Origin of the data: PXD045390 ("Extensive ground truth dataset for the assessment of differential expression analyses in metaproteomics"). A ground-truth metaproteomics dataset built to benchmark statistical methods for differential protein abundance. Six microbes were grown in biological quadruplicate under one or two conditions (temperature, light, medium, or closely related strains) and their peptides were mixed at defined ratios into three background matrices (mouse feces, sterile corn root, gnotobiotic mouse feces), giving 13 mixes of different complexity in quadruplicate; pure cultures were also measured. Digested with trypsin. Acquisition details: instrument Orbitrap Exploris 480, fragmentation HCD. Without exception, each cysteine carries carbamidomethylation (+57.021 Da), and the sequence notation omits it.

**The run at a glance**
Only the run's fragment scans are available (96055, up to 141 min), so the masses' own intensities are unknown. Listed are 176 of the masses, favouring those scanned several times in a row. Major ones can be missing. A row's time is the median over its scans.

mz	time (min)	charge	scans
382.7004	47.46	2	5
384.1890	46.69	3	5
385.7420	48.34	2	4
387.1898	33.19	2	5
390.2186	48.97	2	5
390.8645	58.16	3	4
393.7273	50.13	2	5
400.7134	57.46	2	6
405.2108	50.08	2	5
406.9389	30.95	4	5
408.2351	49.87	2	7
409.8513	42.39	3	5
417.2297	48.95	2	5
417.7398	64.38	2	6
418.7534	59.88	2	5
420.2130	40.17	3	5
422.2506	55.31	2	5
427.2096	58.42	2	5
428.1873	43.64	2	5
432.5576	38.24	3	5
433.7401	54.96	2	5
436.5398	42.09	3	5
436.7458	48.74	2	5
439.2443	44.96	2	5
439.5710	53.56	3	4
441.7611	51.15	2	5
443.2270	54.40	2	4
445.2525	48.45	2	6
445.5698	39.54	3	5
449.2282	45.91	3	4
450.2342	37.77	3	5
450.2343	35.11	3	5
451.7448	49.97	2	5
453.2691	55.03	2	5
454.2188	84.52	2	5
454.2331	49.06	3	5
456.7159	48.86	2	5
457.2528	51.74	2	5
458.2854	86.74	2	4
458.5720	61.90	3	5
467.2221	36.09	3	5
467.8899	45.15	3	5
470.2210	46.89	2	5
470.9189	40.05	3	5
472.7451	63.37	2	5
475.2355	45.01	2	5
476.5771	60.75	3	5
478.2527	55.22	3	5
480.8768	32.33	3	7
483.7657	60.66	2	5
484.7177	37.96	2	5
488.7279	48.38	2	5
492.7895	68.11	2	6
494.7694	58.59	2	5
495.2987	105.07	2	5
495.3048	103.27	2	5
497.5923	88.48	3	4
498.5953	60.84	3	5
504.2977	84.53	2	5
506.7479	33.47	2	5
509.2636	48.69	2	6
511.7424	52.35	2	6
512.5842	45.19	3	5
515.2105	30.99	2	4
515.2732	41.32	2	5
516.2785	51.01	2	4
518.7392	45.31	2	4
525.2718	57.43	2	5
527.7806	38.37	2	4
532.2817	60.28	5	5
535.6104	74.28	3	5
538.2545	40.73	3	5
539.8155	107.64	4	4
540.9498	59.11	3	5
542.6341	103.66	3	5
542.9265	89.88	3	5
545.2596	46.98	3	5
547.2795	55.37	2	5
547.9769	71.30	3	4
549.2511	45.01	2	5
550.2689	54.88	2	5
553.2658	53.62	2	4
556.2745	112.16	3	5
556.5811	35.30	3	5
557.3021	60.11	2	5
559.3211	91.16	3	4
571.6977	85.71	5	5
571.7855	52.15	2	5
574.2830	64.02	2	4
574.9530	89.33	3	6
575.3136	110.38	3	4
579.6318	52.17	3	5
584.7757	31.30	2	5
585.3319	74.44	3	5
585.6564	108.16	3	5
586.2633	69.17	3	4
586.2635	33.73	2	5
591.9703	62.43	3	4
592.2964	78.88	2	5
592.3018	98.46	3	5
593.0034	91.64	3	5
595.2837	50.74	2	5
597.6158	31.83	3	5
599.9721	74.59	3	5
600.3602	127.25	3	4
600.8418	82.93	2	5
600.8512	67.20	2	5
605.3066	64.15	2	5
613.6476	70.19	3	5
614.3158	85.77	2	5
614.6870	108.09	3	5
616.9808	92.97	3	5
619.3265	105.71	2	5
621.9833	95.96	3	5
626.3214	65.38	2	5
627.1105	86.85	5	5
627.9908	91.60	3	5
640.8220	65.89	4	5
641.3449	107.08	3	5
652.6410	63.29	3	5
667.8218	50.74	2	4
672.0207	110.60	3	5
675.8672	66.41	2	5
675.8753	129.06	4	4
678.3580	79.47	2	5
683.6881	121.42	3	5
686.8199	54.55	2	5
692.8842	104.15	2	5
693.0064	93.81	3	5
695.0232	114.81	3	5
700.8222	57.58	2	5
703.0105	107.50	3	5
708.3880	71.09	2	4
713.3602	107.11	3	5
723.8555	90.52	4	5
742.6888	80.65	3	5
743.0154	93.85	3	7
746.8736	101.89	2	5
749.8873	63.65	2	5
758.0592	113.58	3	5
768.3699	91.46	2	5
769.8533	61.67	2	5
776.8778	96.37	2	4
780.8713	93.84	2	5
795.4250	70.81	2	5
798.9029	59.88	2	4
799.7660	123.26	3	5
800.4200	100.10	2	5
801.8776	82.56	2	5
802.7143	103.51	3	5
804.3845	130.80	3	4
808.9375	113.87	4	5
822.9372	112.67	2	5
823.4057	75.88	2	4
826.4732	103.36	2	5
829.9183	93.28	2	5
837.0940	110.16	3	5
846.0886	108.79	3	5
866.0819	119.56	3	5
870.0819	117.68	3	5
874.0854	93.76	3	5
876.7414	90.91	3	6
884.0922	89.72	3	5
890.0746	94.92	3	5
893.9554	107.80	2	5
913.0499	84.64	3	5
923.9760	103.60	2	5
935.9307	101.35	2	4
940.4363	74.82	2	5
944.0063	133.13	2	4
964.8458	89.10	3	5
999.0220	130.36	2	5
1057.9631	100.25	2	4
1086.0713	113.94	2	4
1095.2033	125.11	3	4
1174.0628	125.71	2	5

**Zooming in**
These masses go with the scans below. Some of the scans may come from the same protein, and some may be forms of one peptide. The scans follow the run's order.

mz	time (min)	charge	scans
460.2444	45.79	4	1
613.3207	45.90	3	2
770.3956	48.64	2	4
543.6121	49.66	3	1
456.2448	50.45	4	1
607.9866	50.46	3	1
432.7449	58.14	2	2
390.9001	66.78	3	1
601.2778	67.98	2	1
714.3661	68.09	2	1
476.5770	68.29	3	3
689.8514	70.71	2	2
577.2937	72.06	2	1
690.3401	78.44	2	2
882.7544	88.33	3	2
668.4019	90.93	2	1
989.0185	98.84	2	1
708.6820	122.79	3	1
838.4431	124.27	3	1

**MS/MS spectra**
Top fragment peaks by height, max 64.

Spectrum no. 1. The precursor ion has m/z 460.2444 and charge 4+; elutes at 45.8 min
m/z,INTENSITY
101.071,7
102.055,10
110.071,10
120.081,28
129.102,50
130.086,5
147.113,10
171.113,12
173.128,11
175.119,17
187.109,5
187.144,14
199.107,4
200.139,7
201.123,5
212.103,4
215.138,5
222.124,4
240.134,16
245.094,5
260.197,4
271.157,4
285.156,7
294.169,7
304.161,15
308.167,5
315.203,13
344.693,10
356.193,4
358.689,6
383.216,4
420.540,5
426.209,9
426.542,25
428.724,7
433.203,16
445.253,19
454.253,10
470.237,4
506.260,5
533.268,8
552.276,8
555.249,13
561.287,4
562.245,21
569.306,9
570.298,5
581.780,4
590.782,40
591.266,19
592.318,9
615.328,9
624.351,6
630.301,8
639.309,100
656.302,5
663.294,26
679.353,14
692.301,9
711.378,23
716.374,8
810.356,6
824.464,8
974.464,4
Interpreted peaks: 102.055 [a1] | 110.071 [imm. H] | 129.102 [y1-H2O] | 130.086 [y1-NH3] | 147.113 [y1] | 200.139 [y2-H2O] | 201.123 [y2-NH3] | 240.134 [b2-H2O] | 304.161 [y6-NH3^2+] | 315.203 [y3] | 356.193 [y7^2+] | 454.253 [y9-H2O^2+] | 552.276 [b5-H2O] | 624.351 [y6] | 711.378 [y7] | 824.464 [y8]
Proposed peptides:
1. EKPNTPM[+15.9949]VTLSTAHPAK (90%)
Source protein: Threonine synthase (thrC, Q1MKE6, Rhizobium johnstonii)
Probable co-eluting peptide: TPDRVFTEEER [z=3] - 175.119 [y1] | 199.107 [b2] | 433.203 [y3] | 470.237 [b4] | 562.245 [y4] | 569.306 [b5] | 663.294 [y5] | 716.374 [b6]

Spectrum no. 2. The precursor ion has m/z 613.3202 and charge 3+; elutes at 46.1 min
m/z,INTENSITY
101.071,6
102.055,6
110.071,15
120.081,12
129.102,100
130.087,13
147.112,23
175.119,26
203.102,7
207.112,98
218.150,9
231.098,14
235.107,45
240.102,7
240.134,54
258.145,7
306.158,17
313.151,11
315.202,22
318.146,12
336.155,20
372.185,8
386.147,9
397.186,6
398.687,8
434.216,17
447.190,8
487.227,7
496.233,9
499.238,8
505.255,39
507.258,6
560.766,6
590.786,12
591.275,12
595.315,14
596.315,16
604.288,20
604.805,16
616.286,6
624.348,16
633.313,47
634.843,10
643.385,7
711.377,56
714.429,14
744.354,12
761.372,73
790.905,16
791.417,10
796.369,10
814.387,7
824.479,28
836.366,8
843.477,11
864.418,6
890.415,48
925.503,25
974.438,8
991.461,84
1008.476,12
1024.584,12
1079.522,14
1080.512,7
The same neutral mass as scan 1, in a different charge state and at about the same time. The peaks in common include scan 1's y1, y3, y6, y7 and y8.
Interpreted peaks: 102.055 [a1] | 110.071 [imm. H] | 129.102 [y1-H2O] | 130.087 [y1-NH3] | 147.112 [y1] | 218.150 [y2] | 240.134 [b2-H2O] | 258.145 [b2] | 313.151 [int. PNT] | 315.202 [y3] | 397.186 [int. STAH] | 398.687 [b7-H2O^2+] | 499.238 [b9-NH3^2+] | 624.348 [y6] | 634.843 [y12^2+] | 711.377 [y7] | 790.905 [y15^2+] | 796.369 [b7-H2O] | 814.387 [b7] | 824.479 [y8] | 925.503 [y9] | 1024.584 [y10]
Proposed peptides:
1. EKPNTPM[+15.9949]VTLSTAHPAK (99%)
Source protein: Threonine synthase (thrC, Q1MKE6, Rhizobium johnstonii)
Probable co-eluting peptide: SFTEQQAQMR [z=2] - 175.119 [y1] | 235.107 [b2] | 306.158 [y2] | 336.155 [b3] | 434.216 [y3] | 505.255 [y4] | 633.313 [y5] | 761.372 [y6] | 890.415 [y7] | 991.461 [y8]

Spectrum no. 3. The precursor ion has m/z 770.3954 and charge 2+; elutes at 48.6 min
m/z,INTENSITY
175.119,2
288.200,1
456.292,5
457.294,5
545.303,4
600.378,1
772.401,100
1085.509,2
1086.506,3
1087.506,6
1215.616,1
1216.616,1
Interpreted peaks: -
Proposed peptides: none found

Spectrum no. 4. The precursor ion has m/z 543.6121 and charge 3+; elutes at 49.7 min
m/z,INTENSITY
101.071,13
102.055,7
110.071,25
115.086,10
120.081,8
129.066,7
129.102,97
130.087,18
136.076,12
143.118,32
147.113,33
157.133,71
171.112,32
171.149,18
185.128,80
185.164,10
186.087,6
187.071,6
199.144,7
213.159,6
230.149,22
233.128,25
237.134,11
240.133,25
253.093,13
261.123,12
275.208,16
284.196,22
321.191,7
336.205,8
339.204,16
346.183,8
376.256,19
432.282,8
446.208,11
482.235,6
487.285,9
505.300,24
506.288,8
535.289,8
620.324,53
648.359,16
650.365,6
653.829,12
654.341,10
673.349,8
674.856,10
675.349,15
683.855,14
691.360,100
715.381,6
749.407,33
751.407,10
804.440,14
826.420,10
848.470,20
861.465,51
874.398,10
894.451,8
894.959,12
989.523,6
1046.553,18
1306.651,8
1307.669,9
Interpreted peaks: -
Proposed peptides: no reliable match
Several fragments fit a peptide of similar m/z: IAVVHDKTPYGQGLADETKK [z=4] - 147.113 [y1] | 185.128 [b2] | 275.208 [y2] | 284.196 [b3] | 376.256 [y3] | 505.300 [y4] | 620.324 [y5] | 691.360 [y6] | 861.465 [y8] | 989.523 [y9] | 1046.553 [y10]

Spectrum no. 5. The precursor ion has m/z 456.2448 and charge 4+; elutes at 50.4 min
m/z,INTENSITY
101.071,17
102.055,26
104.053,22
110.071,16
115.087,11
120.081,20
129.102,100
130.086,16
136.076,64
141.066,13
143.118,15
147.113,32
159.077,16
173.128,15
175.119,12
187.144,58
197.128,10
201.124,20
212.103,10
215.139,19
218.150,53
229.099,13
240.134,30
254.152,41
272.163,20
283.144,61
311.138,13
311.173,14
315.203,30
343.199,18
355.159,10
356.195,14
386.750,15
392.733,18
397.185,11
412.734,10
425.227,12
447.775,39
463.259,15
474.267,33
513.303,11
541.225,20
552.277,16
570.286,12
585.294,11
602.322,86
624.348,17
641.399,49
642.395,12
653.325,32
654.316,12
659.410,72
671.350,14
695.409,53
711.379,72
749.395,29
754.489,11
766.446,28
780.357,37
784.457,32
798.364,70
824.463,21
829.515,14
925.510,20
Relative to scan 2, the neutral mass is about 15.99 Da lighter. The peaks in common include scan 2's y1, y2, y3, y6, y7, y8 and y9.
Interpreted peaks: 102.055 [a1] | 104.053 [imm. M] | 110.071 [imm. H] | 129.102 [y1-H2O] | 130.086 [y1-NH3] | 147.113 [y1] | 201.124 [y2-NH3] | 218.150 [y2] | 240.134 [b2-H2O] | 315.203 [y3] | 356.195 [y7^2+] | 397.185 [int. STAH] | 412.734 [y8^2+] | 463.259 [y9^2+] | 552.277 [b5-H2O] | 570.286 [b5] | 624.348 [y6] | 711.379 [y7] | 824.463 [y8] | 925.510 [y9]
Proposed peptides:
1. EKPNTPMVTLSTAHPAK (99%)
Source protein: Threonine synthase (thrC, Q1MKE6, Rhizobium johnstonii)

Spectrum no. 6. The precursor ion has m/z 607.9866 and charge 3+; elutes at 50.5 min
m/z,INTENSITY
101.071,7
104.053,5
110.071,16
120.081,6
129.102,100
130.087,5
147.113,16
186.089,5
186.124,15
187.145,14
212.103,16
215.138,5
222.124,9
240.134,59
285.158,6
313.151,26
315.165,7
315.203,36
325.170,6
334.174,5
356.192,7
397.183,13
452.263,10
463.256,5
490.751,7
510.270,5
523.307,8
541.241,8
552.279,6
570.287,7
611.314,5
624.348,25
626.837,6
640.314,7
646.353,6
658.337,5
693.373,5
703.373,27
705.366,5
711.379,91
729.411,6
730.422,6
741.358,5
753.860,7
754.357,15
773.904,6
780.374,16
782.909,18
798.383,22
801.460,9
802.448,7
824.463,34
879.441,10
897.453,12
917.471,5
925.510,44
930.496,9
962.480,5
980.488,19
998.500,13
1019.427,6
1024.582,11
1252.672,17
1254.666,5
Same neutral mass as scan 5, at another charge and at about the same time. Recurring here: that scan's y1, y3, y6, y7, y7^2+, y8, y9 and y9^2+.
Interpreted peaks: 104.053 [imm. M] | 110.071 [imm. H] | 129.102 [y1-H2O] | 130.087 [y1-NH3] | 147.113 [y1] | 187.145 [int. TL-CO] | 212.103 [int. PN] | 215.138 [int. TL] | 240.134 [b2-H2O] | 313.151 [int. PNT] | 315.203 [y3] | 325.170 [b6-H2O^2+] | 334.174 [b6^2+] | 356.192 [y7^2+] | 397.183 [int. STAH] | 452.263 [y4] | 463.256 [y9^2+] | 490.751 [b9-H2O^2+] | 523.307 [y5] | 541.241 [int. PNTPM] | 552.279 [b5-H2O] | 570.287 [b5] | 624.348 [y6] | 626.837 [y12^2+] | 640.314 [int. PNTPMV] | 693.373 [y7-H2O] | 711.379 [y7] | 773.904 [y15-H2O^2+] | 780.374 [b7-H2O] | 782.909 [y15^2+] | 798.383 [b7] | 824.463 [y8] | 879.441 [b8-H2O] | 897.453 [b8] | 925.510 [y9] | 980.488 [b9-H2O] | 998.500 [b9] | 1024.582 [y10] | 1252.672 [y12]
Proposed peptides:
1. EKPNTPMVTLSTAHPAK (99%)
Source protein: Threonine synthase (thrC, Q1MKE6, Rhizobium johnstonii)

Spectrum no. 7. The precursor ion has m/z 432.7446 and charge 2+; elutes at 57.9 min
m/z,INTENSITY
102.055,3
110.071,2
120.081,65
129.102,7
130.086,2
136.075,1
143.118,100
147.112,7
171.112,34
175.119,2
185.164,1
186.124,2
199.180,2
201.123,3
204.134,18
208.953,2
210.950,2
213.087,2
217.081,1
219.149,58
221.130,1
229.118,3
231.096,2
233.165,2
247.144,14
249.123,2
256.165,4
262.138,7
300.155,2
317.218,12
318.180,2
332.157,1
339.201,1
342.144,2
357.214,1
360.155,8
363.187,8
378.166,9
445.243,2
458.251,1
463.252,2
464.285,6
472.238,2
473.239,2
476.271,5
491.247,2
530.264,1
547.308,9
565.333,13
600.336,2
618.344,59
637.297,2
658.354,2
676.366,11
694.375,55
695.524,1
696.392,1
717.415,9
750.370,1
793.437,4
Interpreted peaks: 102.055 [imm. E] | 120.081 [imm. F] | 129.102 [y1-H2O] | 130.086 [y1-NH3] | 143.118 [a2] | 147.112 [y1] | 171.112 [b2] | 186.124 [y2-H2O] | 201.123 [int. VE-CO] | 204.134 [y2] | 213.087 [int. ET-H2O] | 221.130 [int. TF-CO] | 229.118 [int. VE] | 231.096 [int. ET] | 249.123 [int. TF] | 300.155 [b3] | 317.218 [y3] | 318.180 [int. FIG] | 360.155 [int. ETF-H2O] | 378.166 [int. ETF] | 464.285 [y4] | 491.247 [int. ETFI] | 530.264 [b5-H2O] | 565.333 [y5] | 676.366 [y6-H2O] | 694.375 [y6] | 793.437 [y7]
Proposed peptides:
1. AVETFIGK (99%)
Source protein: Threonine synthase (thrC, Q1MKE6, Rhizobium johnstonii)

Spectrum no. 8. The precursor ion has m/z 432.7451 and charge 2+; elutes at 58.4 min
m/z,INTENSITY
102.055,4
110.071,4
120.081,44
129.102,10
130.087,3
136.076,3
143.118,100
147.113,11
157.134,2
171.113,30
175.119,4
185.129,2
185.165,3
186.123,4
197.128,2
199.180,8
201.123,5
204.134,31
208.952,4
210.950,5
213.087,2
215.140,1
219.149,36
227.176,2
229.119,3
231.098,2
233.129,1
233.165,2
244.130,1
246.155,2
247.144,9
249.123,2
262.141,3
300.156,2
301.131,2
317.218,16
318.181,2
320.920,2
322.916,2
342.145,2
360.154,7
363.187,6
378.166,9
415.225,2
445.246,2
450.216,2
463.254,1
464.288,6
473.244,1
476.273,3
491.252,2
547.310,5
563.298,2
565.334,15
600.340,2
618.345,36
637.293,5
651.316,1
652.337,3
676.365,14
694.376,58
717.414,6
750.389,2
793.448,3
The same precursor as scan 7 and at about the same time. The peaks in common include that scan's b3, y1, y2, y3, y4, y5, y6 and y7.
Interpreted peaks: 102.055 [imm. E] | 120.081 [imm. F] | 129.102 [y1-H2O] | 130.087 [y1-NH3] | 143.118 [a2] | 147.113 [y1] | 171.113 [b2] | 186.123 [y2-H2O] | 201.123 [int. VE-CO] | 204.134 [y2] | 213.087 [int. ET-H2O] | 229.119 [int. VE] | 231.098 [int. ET] | 249.123 [int. TF] | 300.156 [b3] | 317.218 [y3] | 318.181 [int. FIG] | 360.154 [int. ETF-H2O] | 378.166 [int. ETF] | 464.288 [y4] | 491.252 [int. ETFI] | 565.334 [y5] | 676.365 [y6-H2O] | 694.376 [y6] | 793.448 [y7]
Proposed peptides:
1. AVETFIGK (98%)
Source protein: Threonine synthase (thrC, Q1MKE6, Rhizobium johnstonii)

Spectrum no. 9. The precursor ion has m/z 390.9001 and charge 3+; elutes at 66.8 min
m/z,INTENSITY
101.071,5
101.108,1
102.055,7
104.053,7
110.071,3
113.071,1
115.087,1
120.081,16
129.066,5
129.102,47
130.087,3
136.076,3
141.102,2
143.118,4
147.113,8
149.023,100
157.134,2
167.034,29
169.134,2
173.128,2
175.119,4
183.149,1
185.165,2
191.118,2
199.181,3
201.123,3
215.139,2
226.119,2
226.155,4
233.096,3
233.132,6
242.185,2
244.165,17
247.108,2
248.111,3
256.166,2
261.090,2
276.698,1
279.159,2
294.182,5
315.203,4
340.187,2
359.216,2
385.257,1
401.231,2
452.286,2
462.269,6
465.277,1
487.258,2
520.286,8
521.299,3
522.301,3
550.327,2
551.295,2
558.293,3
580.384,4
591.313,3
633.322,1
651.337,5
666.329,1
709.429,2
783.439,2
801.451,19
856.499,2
Interpreted peaks: 101.071 [a2] | 101.108 [imm. K] | 102.055 [imm. E] | 120.081 [imm. F] | 129.066 [b2] | 129.102 [y1-H2O] | 130.087 [y1-NH3] | 147.113 [y1] | 226.155 [y2-H2O] | 244.165 [y2] | 315.203 [y3] | 340.187 [int. PLE] | 401.231 [y7^2+] | 462.269 [y4] | 465.277 [y8^2+] | 487.258 [int. PLEF] | 550.327 [y10^2+] | 558.293 [int. PLEFA] | 580.384 [b6] | 591.313 [y5] | 709.429 [b7] | 783.439 [y7-H2O] | 801.451 [y7] | 856.499 [b8]
Proposed peptides:
1. AGLKPLEFAPK (99%)
Source protein: Histidine ammonia-lyase (pRL120749, Q1M368, Rhizobium johnstonii)

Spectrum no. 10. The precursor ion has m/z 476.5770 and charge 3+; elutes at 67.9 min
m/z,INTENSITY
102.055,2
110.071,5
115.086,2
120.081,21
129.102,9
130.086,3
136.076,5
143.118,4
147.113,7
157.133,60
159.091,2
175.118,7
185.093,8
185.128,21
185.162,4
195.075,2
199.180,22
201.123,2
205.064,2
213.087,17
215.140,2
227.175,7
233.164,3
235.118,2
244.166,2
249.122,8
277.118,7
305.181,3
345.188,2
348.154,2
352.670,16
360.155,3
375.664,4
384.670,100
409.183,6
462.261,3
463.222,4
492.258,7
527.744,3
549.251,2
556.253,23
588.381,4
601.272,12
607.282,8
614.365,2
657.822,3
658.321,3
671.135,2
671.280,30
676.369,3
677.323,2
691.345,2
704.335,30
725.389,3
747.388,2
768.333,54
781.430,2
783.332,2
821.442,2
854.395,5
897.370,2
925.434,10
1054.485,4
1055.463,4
Interpreted peaks: 102.055 [imm. E] | 120.081 [imm. F] | 129.102 [y1-H2O] | 130.086 [y1-NH3] | 136.076 [imm. Y] | 147.113 [y1] | 199.180 [a2] | 227.175 [b2] | 305.181 [y3] | 463.222 [y8^2+] | 527.744 [y9^2+] | 601.272 [y10^2+] | 657.822 [y11^2+] | 658.321 [y11^2+ isotope] | 691.345 [y6] | 854.395 [y7] | 925.434 [y8] | 1054.485 [y9]
Proposed peptides:
1. LLFEAYDRDASK (99%)
Source protein: Threonine synthase (thrC, Q1MKE6, Rhizobium johnstonii)
Probable co-eluting peptide: ALPDFSM[+15.9949]R [z=2] - 175.118 [y1] | 185.128 [b2] | 409.183 [y3] | 556.253 [y4] | 671.280 [y5] | 768.333 [y6]

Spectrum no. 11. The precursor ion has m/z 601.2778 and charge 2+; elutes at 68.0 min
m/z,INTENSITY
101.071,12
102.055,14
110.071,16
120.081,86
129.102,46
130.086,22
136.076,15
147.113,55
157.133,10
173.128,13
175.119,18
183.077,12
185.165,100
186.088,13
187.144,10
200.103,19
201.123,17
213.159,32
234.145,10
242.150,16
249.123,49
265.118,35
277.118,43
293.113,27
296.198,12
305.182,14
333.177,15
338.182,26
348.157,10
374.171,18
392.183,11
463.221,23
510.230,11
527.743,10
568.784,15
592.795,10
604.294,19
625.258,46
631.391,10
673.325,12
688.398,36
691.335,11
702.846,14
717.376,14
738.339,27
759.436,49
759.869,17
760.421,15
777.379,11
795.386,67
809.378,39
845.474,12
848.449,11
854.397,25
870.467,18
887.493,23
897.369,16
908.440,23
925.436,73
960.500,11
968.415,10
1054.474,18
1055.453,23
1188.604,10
Against scan 10, the neutral mass is about 226.17 Da lighter. Shared peaks include that scan's y1, y3, y6, y7, y8, y8^2+, y9 and y9^2+.
Interpreted peaks: 102.055 [imm. E] | 120.081 [imm. F] | 129.102 [y1-H2O] | 130.086 [y1-NH3] | 136.076 [imm. Y] | 147.113 [y1] | 234.145 [y2] | 249.123 [a2] | 277.118 [b2] | 305.182 [y3] | 348.157 [b3] | 463.221 [y8^2+] | 527.743 [y9^2+] | 673.325 [y6-H2O] | 691.335 [y6] | 854.397 [y7] | 897.369 [b7] | 925.436 [y8] | 968.415 [b8] | 1054.474 [y9] | 1055.453 [b9]
Proposed peptides:
1. FEAYDRDASK (99%)
Source protein: Threonine synthase (thrC, Q1MKE6, Rhizobium johnstonii)

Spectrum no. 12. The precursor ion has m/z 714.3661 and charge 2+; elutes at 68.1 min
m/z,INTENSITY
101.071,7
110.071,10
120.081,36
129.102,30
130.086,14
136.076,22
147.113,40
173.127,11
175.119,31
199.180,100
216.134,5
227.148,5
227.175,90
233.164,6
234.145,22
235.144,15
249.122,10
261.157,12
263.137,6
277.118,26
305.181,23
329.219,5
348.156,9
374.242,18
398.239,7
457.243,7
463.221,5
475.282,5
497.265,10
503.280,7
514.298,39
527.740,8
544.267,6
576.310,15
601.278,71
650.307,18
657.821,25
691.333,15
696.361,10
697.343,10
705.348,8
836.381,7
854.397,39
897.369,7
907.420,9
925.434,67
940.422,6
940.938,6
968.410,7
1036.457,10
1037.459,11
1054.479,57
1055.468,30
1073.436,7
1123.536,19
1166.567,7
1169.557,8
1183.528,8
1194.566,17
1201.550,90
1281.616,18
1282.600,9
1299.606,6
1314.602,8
Same neutral mass as scan 10, at another charge and at about the same time. The peaks in common include scan 10's y6, y7, y8, y8^2+, y9, y9^2+, y10^2+ and y11^2+.
Interpreted peaks: 120.081 [imm. F] | 129.102 [y1-H2O] | 130.086 [y1-NH3] | 136.076 [imm. Y] | 147.113 [y1] | 199.180 [a2] | 216.134 [y2-H2O] | 227.175 [b2] | 233.164 [int. LF-CO] | 234.145 [y2] | 249.122 [int. FE-CO] | 261.157 [int. LF] | 277.118 [int. FE] | 305.181 [y3] | 348.156 [int. FEA] | 374.242 [b3] | 463.221 [y8^2+] | 503.280 [b4] | 527.740 [y9^2+] | 576.310 [y5] | 601.278 [y10^2+] | 657.821 [y11^2+] | 691.333 [y6] | 705.348 [precursor-H2O^2+] | 836.381 [y7-H2O] | 854.397 [y7] | 907.420 [y8-H2O] | 925.434 [y8] | 1036.457 [y9-H2O] | 1037.459 [y9-NH3] | 1054.479 [y9] | 1123.536 [b9] | 1183.528 [y10-H2O] | 1194.566 [b10] | 1201.550 [y10] | 1281.616 [b11]
Proposed peptides:
1. LLFEAYDRDASK (99%)
Source protein: Threonine synthase (thrC, Q1MKE6, Rhizobium johnstonii)

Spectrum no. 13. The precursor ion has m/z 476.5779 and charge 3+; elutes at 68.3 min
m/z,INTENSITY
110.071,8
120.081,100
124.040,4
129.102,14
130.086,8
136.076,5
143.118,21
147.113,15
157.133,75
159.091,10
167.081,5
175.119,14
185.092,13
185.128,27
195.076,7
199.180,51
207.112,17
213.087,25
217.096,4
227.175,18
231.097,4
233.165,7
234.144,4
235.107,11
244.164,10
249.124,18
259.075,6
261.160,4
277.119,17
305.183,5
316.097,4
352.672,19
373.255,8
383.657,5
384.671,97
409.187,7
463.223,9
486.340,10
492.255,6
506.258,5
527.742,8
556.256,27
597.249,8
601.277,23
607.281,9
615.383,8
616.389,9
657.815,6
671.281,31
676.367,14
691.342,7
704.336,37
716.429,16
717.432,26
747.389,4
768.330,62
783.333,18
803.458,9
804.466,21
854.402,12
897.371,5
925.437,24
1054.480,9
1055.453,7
Same precursor as scan 10 and at about the same time. Recurring here: that scan's y6, y7, y8, y8^2+, y9, y9^2+, y10^2+ and y11^2+.
Interpreted peaks: 120.081 [imm. F] | 129.102 [y1-H2O] | 130.086 [y1-NH3] | 136.076 [imm. Y] | 147.113 [y1] | 199.180 [a2] | 227.175 [b2] | 234.144 [y2] | 305.183 [y3] | 463.223 [y8^2+] | 527.742 [y9^2+] | 601.277 [y10^2+] | 657.815 [y11^2+] | 691.342 [y6] | 854.402 [y7] | 925.437 [y8] | 1054.480 [y9]
Proposed peptides:
1. LLFEAYDRDASK (99%)
Source protein: Threonine synthase (thrC, Q1MKE6, Rhizobium johnstonii)
Probable co-eluting peptide: FSTEIVVR [z=2] - 175.119 [y1] | 235.107 [b2] | 373.255 [y3] | 486.340 [y4] | 615.383 [y5] | 716.429 [y6] | 803.458 [y7]

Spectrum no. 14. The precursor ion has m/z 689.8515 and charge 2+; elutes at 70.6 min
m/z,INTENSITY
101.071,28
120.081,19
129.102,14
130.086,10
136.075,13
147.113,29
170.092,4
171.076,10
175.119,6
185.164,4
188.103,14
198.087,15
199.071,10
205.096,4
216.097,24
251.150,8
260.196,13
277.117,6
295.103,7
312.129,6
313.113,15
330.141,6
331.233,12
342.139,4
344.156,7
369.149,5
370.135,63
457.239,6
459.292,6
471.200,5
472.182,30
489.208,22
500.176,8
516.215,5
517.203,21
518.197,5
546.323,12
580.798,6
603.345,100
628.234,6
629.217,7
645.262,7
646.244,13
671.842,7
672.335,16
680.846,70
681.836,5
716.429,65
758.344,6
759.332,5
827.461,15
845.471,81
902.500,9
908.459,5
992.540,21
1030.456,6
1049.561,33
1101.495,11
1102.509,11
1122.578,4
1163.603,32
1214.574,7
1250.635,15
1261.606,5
Interpreted peaks: 101.071 [a1] | 120.081 [imm. F] | 129.102 [y1-H2O] | 130.086 [y1-NH3] | 147.113 [y1] | 188.103 [a2] | 198.087 [b2-H2O] | 199.071 [b2-NH3] | 205.096 [int. GF] | 216.097 [b2] | 260.196 [y2] | 277.117 [int. FE] | 312.129 [b3-H2O] | 313.113 [b3-NH3] | 330.141 [b3] | 331.233 [y3] | 344.156 [int. GSQA] | 369.149 [b4-H2O] | 370.135 [b4-NH3] | 459.292 [y4] | 516.215 [b5-H2O] | 517.203 [b5-NH3] | 546.323 [y5] | 603.345 [y6] | 645.262 [b6-H2O] | 646.244 [b6-NH3] | 680.846 [precursor-H2O^2+] | 716.429 [y7] | 758.344 [b7-H2O] | 759.332 [b7-NH3] | 827.461 [y8-H2O] | 845.471 [y8] | 992.540 [y9] | 1030.456 [b10-H2O] | 1049.561 [y10] | 1101.495 [b11-H2O] | 1163.603 [y11] | 1214.574 [b12-H2O] | 1250.635 [y12]
Proposed peptides:
1. QSNGFEIGSQALK (99%)
Source protein: Threonine synthase (thrC, Q1MKE6, Rhizobium johnstonii)

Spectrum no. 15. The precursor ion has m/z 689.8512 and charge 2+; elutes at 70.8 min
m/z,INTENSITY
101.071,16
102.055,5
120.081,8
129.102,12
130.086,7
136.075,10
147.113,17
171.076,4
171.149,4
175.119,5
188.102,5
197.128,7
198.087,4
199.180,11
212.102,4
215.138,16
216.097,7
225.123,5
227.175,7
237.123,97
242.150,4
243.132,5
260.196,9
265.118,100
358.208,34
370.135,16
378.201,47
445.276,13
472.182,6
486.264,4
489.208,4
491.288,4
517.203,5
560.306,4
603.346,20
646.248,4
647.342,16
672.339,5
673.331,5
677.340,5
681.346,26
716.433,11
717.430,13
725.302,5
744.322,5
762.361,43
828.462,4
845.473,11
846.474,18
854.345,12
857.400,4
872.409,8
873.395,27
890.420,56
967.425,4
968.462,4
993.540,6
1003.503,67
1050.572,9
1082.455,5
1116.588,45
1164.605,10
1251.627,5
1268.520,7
The same precursor as scan 14 and at about the same time. Shared peaks include scan 14's b2, y1, y2, y6, y7 and y8.
Interpreted peaks: 101.071 [a1] | 102.055 [imm. E] | 120.081 [imm. F] | 129.102 [y1-H2O] | 130.086 [y1-NH3] | 147.113 [y1] | 188.102 [a2] | 198.087 [b2-H2O] | 216.097 [b2] | 260.196 [y2] | 370.135 [b4-NH3] | 517.203 [b5-NH3] | 603.346 [y6] | 646.248 [b6-NH3] | 716.433 [y7] | 845.473 [y8]
Proposed peptides:
1. QSNGFEIGSQALK (99%)
Source protein: Threonine synthase (thrC, Q1MKE6, Rhizobium johnstonii)

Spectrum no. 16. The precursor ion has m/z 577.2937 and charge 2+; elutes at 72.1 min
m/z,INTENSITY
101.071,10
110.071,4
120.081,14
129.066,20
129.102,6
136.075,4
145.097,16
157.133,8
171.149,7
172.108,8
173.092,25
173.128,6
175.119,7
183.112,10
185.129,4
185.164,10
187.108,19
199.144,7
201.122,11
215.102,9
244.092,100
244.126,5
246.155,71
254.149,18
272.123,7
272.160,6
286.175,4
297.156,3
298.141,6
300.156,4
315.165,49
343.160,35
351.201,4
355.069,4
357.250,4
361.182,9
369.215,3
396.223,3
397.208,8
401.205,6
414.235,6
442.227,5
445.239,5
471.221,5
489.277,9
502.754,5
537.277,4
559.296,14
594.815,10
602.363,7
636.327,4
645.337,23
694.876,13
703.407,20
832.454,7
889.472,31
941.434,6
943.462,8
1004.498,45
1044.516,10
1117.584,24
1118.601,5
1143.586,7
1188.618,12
Interpreted peaks: -
Proposed peptides: no confident match

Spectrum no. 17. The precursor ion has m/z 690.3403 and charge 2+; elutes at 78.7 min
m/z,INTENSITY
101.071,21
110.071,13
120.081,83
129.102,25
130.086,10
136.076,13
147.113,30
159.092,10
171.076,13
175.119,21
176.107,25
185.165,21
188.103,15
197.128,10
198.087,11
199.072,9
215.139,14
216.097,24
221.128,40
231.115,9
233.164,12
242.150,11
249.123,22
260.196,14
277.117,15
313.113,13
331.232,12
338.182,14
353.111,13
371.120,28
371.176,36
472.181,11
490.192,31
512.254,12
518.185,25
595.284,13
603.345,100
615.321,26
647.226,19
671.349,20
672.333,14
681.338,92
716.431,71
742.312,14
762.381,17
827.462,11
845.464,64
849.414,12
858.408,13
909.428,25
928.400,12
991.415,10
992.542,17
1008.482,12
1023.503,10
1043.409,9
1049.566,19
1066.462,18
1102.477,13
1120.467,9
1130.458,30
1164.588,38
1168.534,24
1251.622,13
Compared with scan 14, this peptide measures about 0.98 Da heavier. Recurring here: scan 14's y1, y2, y3, y6, y7, y8, y9 and y10. Moved by the same mass: that scan's y11 to 1164.588, y12 to 1251.622.
Interpreted peaks: 101.071 [a1] | 120.081 [imm. F] | 129.102 [y1-H2O] | 130.086 [y1-NH3] | 147.113 [y1] | 188.103 [a2] | 198.087 [b2-H2O] | 199.072 [b2-NH3] | 216.097 [b2] | 249.123 [int. FE-CO] | 260.196 [y2] | 277.117 [int. FE] | 313.113 [b3-H2O] | 331.232 [y3] | 371.120 [b4-NH3] | 518.185 [b5-NH3] | 603.345 [y6] | 647.226 [b6-NH3] | 681.338 [precursor-H2O^2+] | 716.431 [y7] | 827.462 [y8-H2O] | 845.464 [y8] | 992.542 [y9] | 1049.566 [y10] | 1102.477 [b11-H2O] | 1164.588 [y11] | 1251.622 [y12]
Proposed peptides:
1. QSN[+0.9840]GFEIGSQALK (99%)
Source protein: Threonine synthase (thrC, Q1MKE6, Rhizobium johnstonii)

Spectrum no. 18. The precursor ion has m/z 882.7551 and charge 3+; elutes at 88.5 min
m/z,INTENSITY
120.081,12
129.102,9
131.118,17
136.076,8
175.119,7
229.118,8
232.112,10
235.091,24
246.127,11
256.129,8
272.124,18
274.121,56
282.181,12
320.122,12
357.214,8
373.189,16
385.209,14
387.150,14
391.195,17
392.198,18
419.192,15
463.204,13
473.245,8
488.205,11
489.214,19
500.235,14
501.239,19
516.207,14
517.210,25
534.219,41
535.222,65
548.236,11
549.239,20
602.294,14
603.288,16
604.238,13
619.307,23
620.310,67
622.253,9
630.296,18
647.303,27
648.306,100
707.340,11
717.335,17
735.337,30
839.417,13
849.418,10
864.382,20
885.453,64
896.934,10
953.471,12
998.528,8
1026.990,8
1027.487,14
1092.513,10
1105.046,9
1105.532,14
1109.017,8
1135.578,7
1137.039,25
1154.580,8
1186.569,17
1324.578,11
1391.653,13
Interpreted peaks: -
Proposed peptides: unidentified

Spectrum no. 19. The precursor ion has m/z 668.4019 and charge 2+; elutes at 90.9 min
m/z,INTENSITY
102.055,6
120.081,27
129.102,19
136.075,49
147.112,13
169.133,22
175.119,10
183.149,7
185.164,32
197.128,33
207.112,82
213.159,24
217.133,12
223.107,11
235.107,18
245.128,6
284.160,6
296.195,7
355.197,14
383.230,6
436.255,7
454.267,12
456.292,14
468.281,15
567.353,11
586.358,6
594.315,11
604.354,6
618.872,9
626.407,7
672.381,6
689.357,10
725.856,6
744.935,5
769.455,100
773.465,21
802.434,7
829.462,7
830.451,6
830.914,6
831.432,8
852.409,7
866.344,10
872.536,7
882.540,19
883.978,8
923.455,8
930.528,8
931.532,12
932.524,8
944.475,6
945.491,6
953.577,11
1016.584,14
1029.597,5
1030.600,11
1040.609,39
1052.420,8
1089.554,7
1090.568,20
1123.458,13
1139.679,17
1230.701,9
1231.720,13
Interpreted peaks: 102.055 [imm. E] | 169.133 [a2] | 175.119 [y1] | 197.128 [b2] | 284.160 [int. PVS] | 296.195 [b3] | 355.197 [int. PVSA] | 383.230 [b4] | 436.255 [b5-H2O] | 454.267 [b5] | 468.281 [y9-H2O^2+] | 567.353 [b6] | 618.872 [y12^2+] | 769.455 [y7] | 882.540 [y8] | 953.577 [y9] | 1040.609 [y10] | 1139.679 [y11]
Proposed peptides:
1. VPVSAIPEAVVVR (99%)
Source protein: GntR family transcriptional regulator (pRL90056, Q1M8L7, Rhizobium johnstonii)

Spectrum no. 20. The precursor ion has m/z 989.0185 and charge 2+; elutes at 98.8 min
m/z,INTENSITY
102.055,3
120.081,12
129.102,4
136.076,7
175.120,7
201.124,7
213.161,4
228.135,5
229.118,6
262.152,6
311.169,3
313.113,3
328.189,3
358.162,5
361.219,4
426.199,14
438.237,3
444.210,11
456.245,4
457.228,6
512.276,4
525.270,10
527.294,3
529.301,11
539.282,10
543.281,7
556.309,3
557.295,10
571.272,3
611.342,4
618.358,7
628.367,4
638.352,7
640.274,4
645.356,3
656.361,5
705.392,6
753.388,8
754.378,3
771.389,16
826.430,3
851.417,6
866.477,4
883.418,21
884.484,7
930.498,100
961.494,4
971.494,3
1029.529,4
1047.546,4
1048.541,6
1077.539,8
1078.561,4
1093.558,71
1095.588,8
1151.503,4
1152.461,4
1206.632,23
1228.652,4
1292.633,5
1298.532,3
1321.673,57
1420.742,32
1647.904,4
Interpreted peaks: 102.055 [imm. E] | 136.076 [imm. Y] | 175.120 [y1] | 201.124 [b2] | 213.161 [int. LV] | 228.135 [int. GGL] | 229.118 [int. DI] | 262.152 [y2] | 328.189 [int. LVD] | 361.219 [y3] | 426.199 [b5-H2O] | 444.210 [b5] | 529.301 [a6] | 539.282 [b6-H2O] | 557.295 [b6] | 618.358 [y6] | 628.367 [a7] | 638.352 [b7-H2O] | 656.361 [b7] | 705.392 [y7] | 753.388 [b8-H2O] | 771.389 [b8] | 884.484 [b9] | 930.498 [y9] | 1029.529 [b10-H2O] | 1047.546 [b10] | 1048.541 [b10 isotope] | 1093.558 [y10] | 1321.673 [y12] | 1420.742 [y13]
Proposed peptides:
1. LSEGGLVDIYPQSGTVVSR (99%)
Source protein: GntR family transcriptional regulator (pRL90056, Q1M8L7, Rhizobium johnstonii)

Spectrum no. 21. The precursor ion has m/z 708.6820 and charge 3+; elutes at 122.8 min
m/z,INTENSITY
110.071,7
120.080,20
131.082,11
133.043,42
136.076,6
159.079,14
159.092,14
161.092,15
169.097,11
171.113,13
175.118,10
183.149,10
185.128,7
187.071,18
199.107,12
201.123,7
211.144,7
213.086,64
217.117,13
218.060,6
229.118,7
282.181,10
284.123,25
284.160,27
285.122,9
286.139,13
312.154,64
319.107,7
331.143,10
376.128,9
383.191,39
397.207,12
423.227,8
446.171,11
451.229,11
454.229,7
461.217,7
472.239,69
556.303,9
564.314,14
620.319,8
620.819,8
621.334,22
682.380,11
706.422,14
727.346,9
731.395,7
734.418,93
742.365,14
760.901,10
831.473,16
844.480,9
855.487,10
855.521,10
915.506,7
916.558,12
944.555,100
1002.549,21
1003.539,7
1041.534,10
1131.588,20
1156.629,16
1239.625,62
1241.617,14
Interpreted peaks: 110.071 [imm. H] | 131.082 [a2] | 133.043 [imm. C(cam)] | 159.079 [b2] | 159.092 [imm. W] | 175.118 [y1] | 319.107 [b3] | 376.128 [b4] | 556.303 [y4] | 620.319 [y10^2+] | 620.819 [y10^2+ isotope] | 742.365 [y6] | 760.901 [y13^2+] | 1041.534 [y8] | 1239.625 [y10]
Proposed peptides:
1. SACGIDPALPTWLADLMHR (99%)
Source protein: Threonine synthase (thrC, Q1MKE6, Rhizobium johnstonii)
Probable co-eluting peptide: HAEILGLPIPDVAA [z=2] - 161.092 [y2] | 451.229 [b4] | 472.239 [y5] | 564.314 [b5] | 621.334 [b6] | 682.380 [y7] | 734.418 [b7] | 831.473 [b8] | 944.555 [b9] | 1156.629 [b11]

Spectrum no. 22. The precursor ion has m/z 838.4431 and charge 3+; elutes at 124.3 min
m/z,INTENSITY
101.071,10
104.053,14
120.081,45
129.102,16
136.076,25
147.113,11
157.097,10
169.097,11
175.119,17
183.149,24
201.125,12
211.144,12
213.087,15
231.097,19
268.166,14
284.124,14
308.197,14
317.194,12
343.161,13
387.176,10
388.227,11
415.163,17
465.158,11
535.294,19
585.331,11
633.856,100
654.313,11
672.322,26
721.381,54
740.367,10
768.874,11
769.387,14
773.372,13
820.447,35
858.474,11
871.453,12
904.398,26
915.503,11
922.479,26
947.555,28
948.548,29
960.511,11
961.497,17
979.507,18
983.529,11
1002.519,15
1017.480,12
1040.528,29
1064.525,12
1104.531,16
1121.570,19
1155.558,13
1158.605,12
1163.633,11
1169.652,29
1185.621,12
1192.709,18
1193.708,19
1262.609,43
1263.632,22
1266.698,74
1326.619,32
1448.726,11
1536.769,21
Interpreted peaks: 120.081 [imm. F] | 175.119 [y1] | 585.331 [y11^2+] | 633.856 [y12^2+] | 858.474 [y8] | 871.453 [b9] | 1169.652 [y11] | 1266.698 [y12]
Proposed peptides:
1. SATNSPSIIFSAAPPTIEDIAAIAR (60%)
2. none of these (40%)
Source protein: Histidine ammonia-lyase (pRL120749, Q1M368, Rhizobium johnstonii), if the peptide is right
Probable co-eluting peptide: TEVGVDAPPLPIGNDGYVWFNVR [z=3] - 231.097 [b2] | 672.322 [b7] | 721.381 [y5] | 820.447 [y6] | 979.507 [b10] | 1040.528 [y8] | 1155.558 [y9] | 1326.619 [y11] | 1536.769 [y13]

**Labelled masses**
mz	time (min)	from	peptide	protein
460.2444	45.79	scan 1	EKPNTPM[+15.9949]VTLSTAHPAK	thrC
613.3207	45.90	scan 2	EKPNTPM[+15.9949]VTLSTAHPAK	thrC
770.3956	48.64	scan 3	no label	-
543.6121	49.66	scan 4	no label	-
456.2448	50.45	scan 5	EKPNTPMVTLSTAHPAK	thrC
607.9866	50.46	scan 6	EKPNTPMVTLSTAHPAK	thrC
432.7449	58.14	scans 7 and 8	AVETFIGK	thrC
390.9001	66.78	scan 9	AGLKPLEFAPK	Histidine ammonia-lyase (Q1M368)
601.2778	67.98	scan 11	FEAYDRDASK	thrC
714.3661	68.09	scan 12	LLFEAYDRDASK	thrC
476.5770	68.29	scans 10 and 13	LLFEAYDRDASK	thrC
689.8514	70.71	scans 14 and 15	QSNGFEIGSQALK	thrC
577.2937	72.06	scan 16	no label	-
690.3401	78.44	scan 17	QSN[+0.9840]GFEIGSQALK	thrC
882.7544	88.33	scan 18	no label	-
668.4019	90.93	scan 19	VPVSAIPEAVVVR	GntR family transcriptional regulator (Q1M8L7)
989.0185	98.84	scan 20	LSEGGLVDIYPQSGTVVSR	GntR family transcriptional regulator (Q1M8L7)
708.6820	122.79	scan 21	SACGIDPALPTWLADLMHR	thrC
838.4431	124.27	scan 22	SATNSPSIIFSAAPPTIEDIAAIAR (uncertain)	Histidine ammonia-lyase (Q1M368), if the peptide is right

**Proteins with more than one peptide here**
- Scans 1, 2, 5, 6, 7, 8, 10, 11, 12, 13, 14, 15, 17 and 21: 6 peptides of Threonine synthase (thrC, Q1MKE6, Rhizobium johnstonii). These scans cover residues 322-333, 343-355, 401-417, 424-442 and 455-462 of its 474 residues.
- Scans 19 and 20: 2 peptides of GntR family transcriptional regulator (pRL90056, Q1M8L7, Rhizobium johnstonii). These scans cover residues 73-104 of its 240 residues.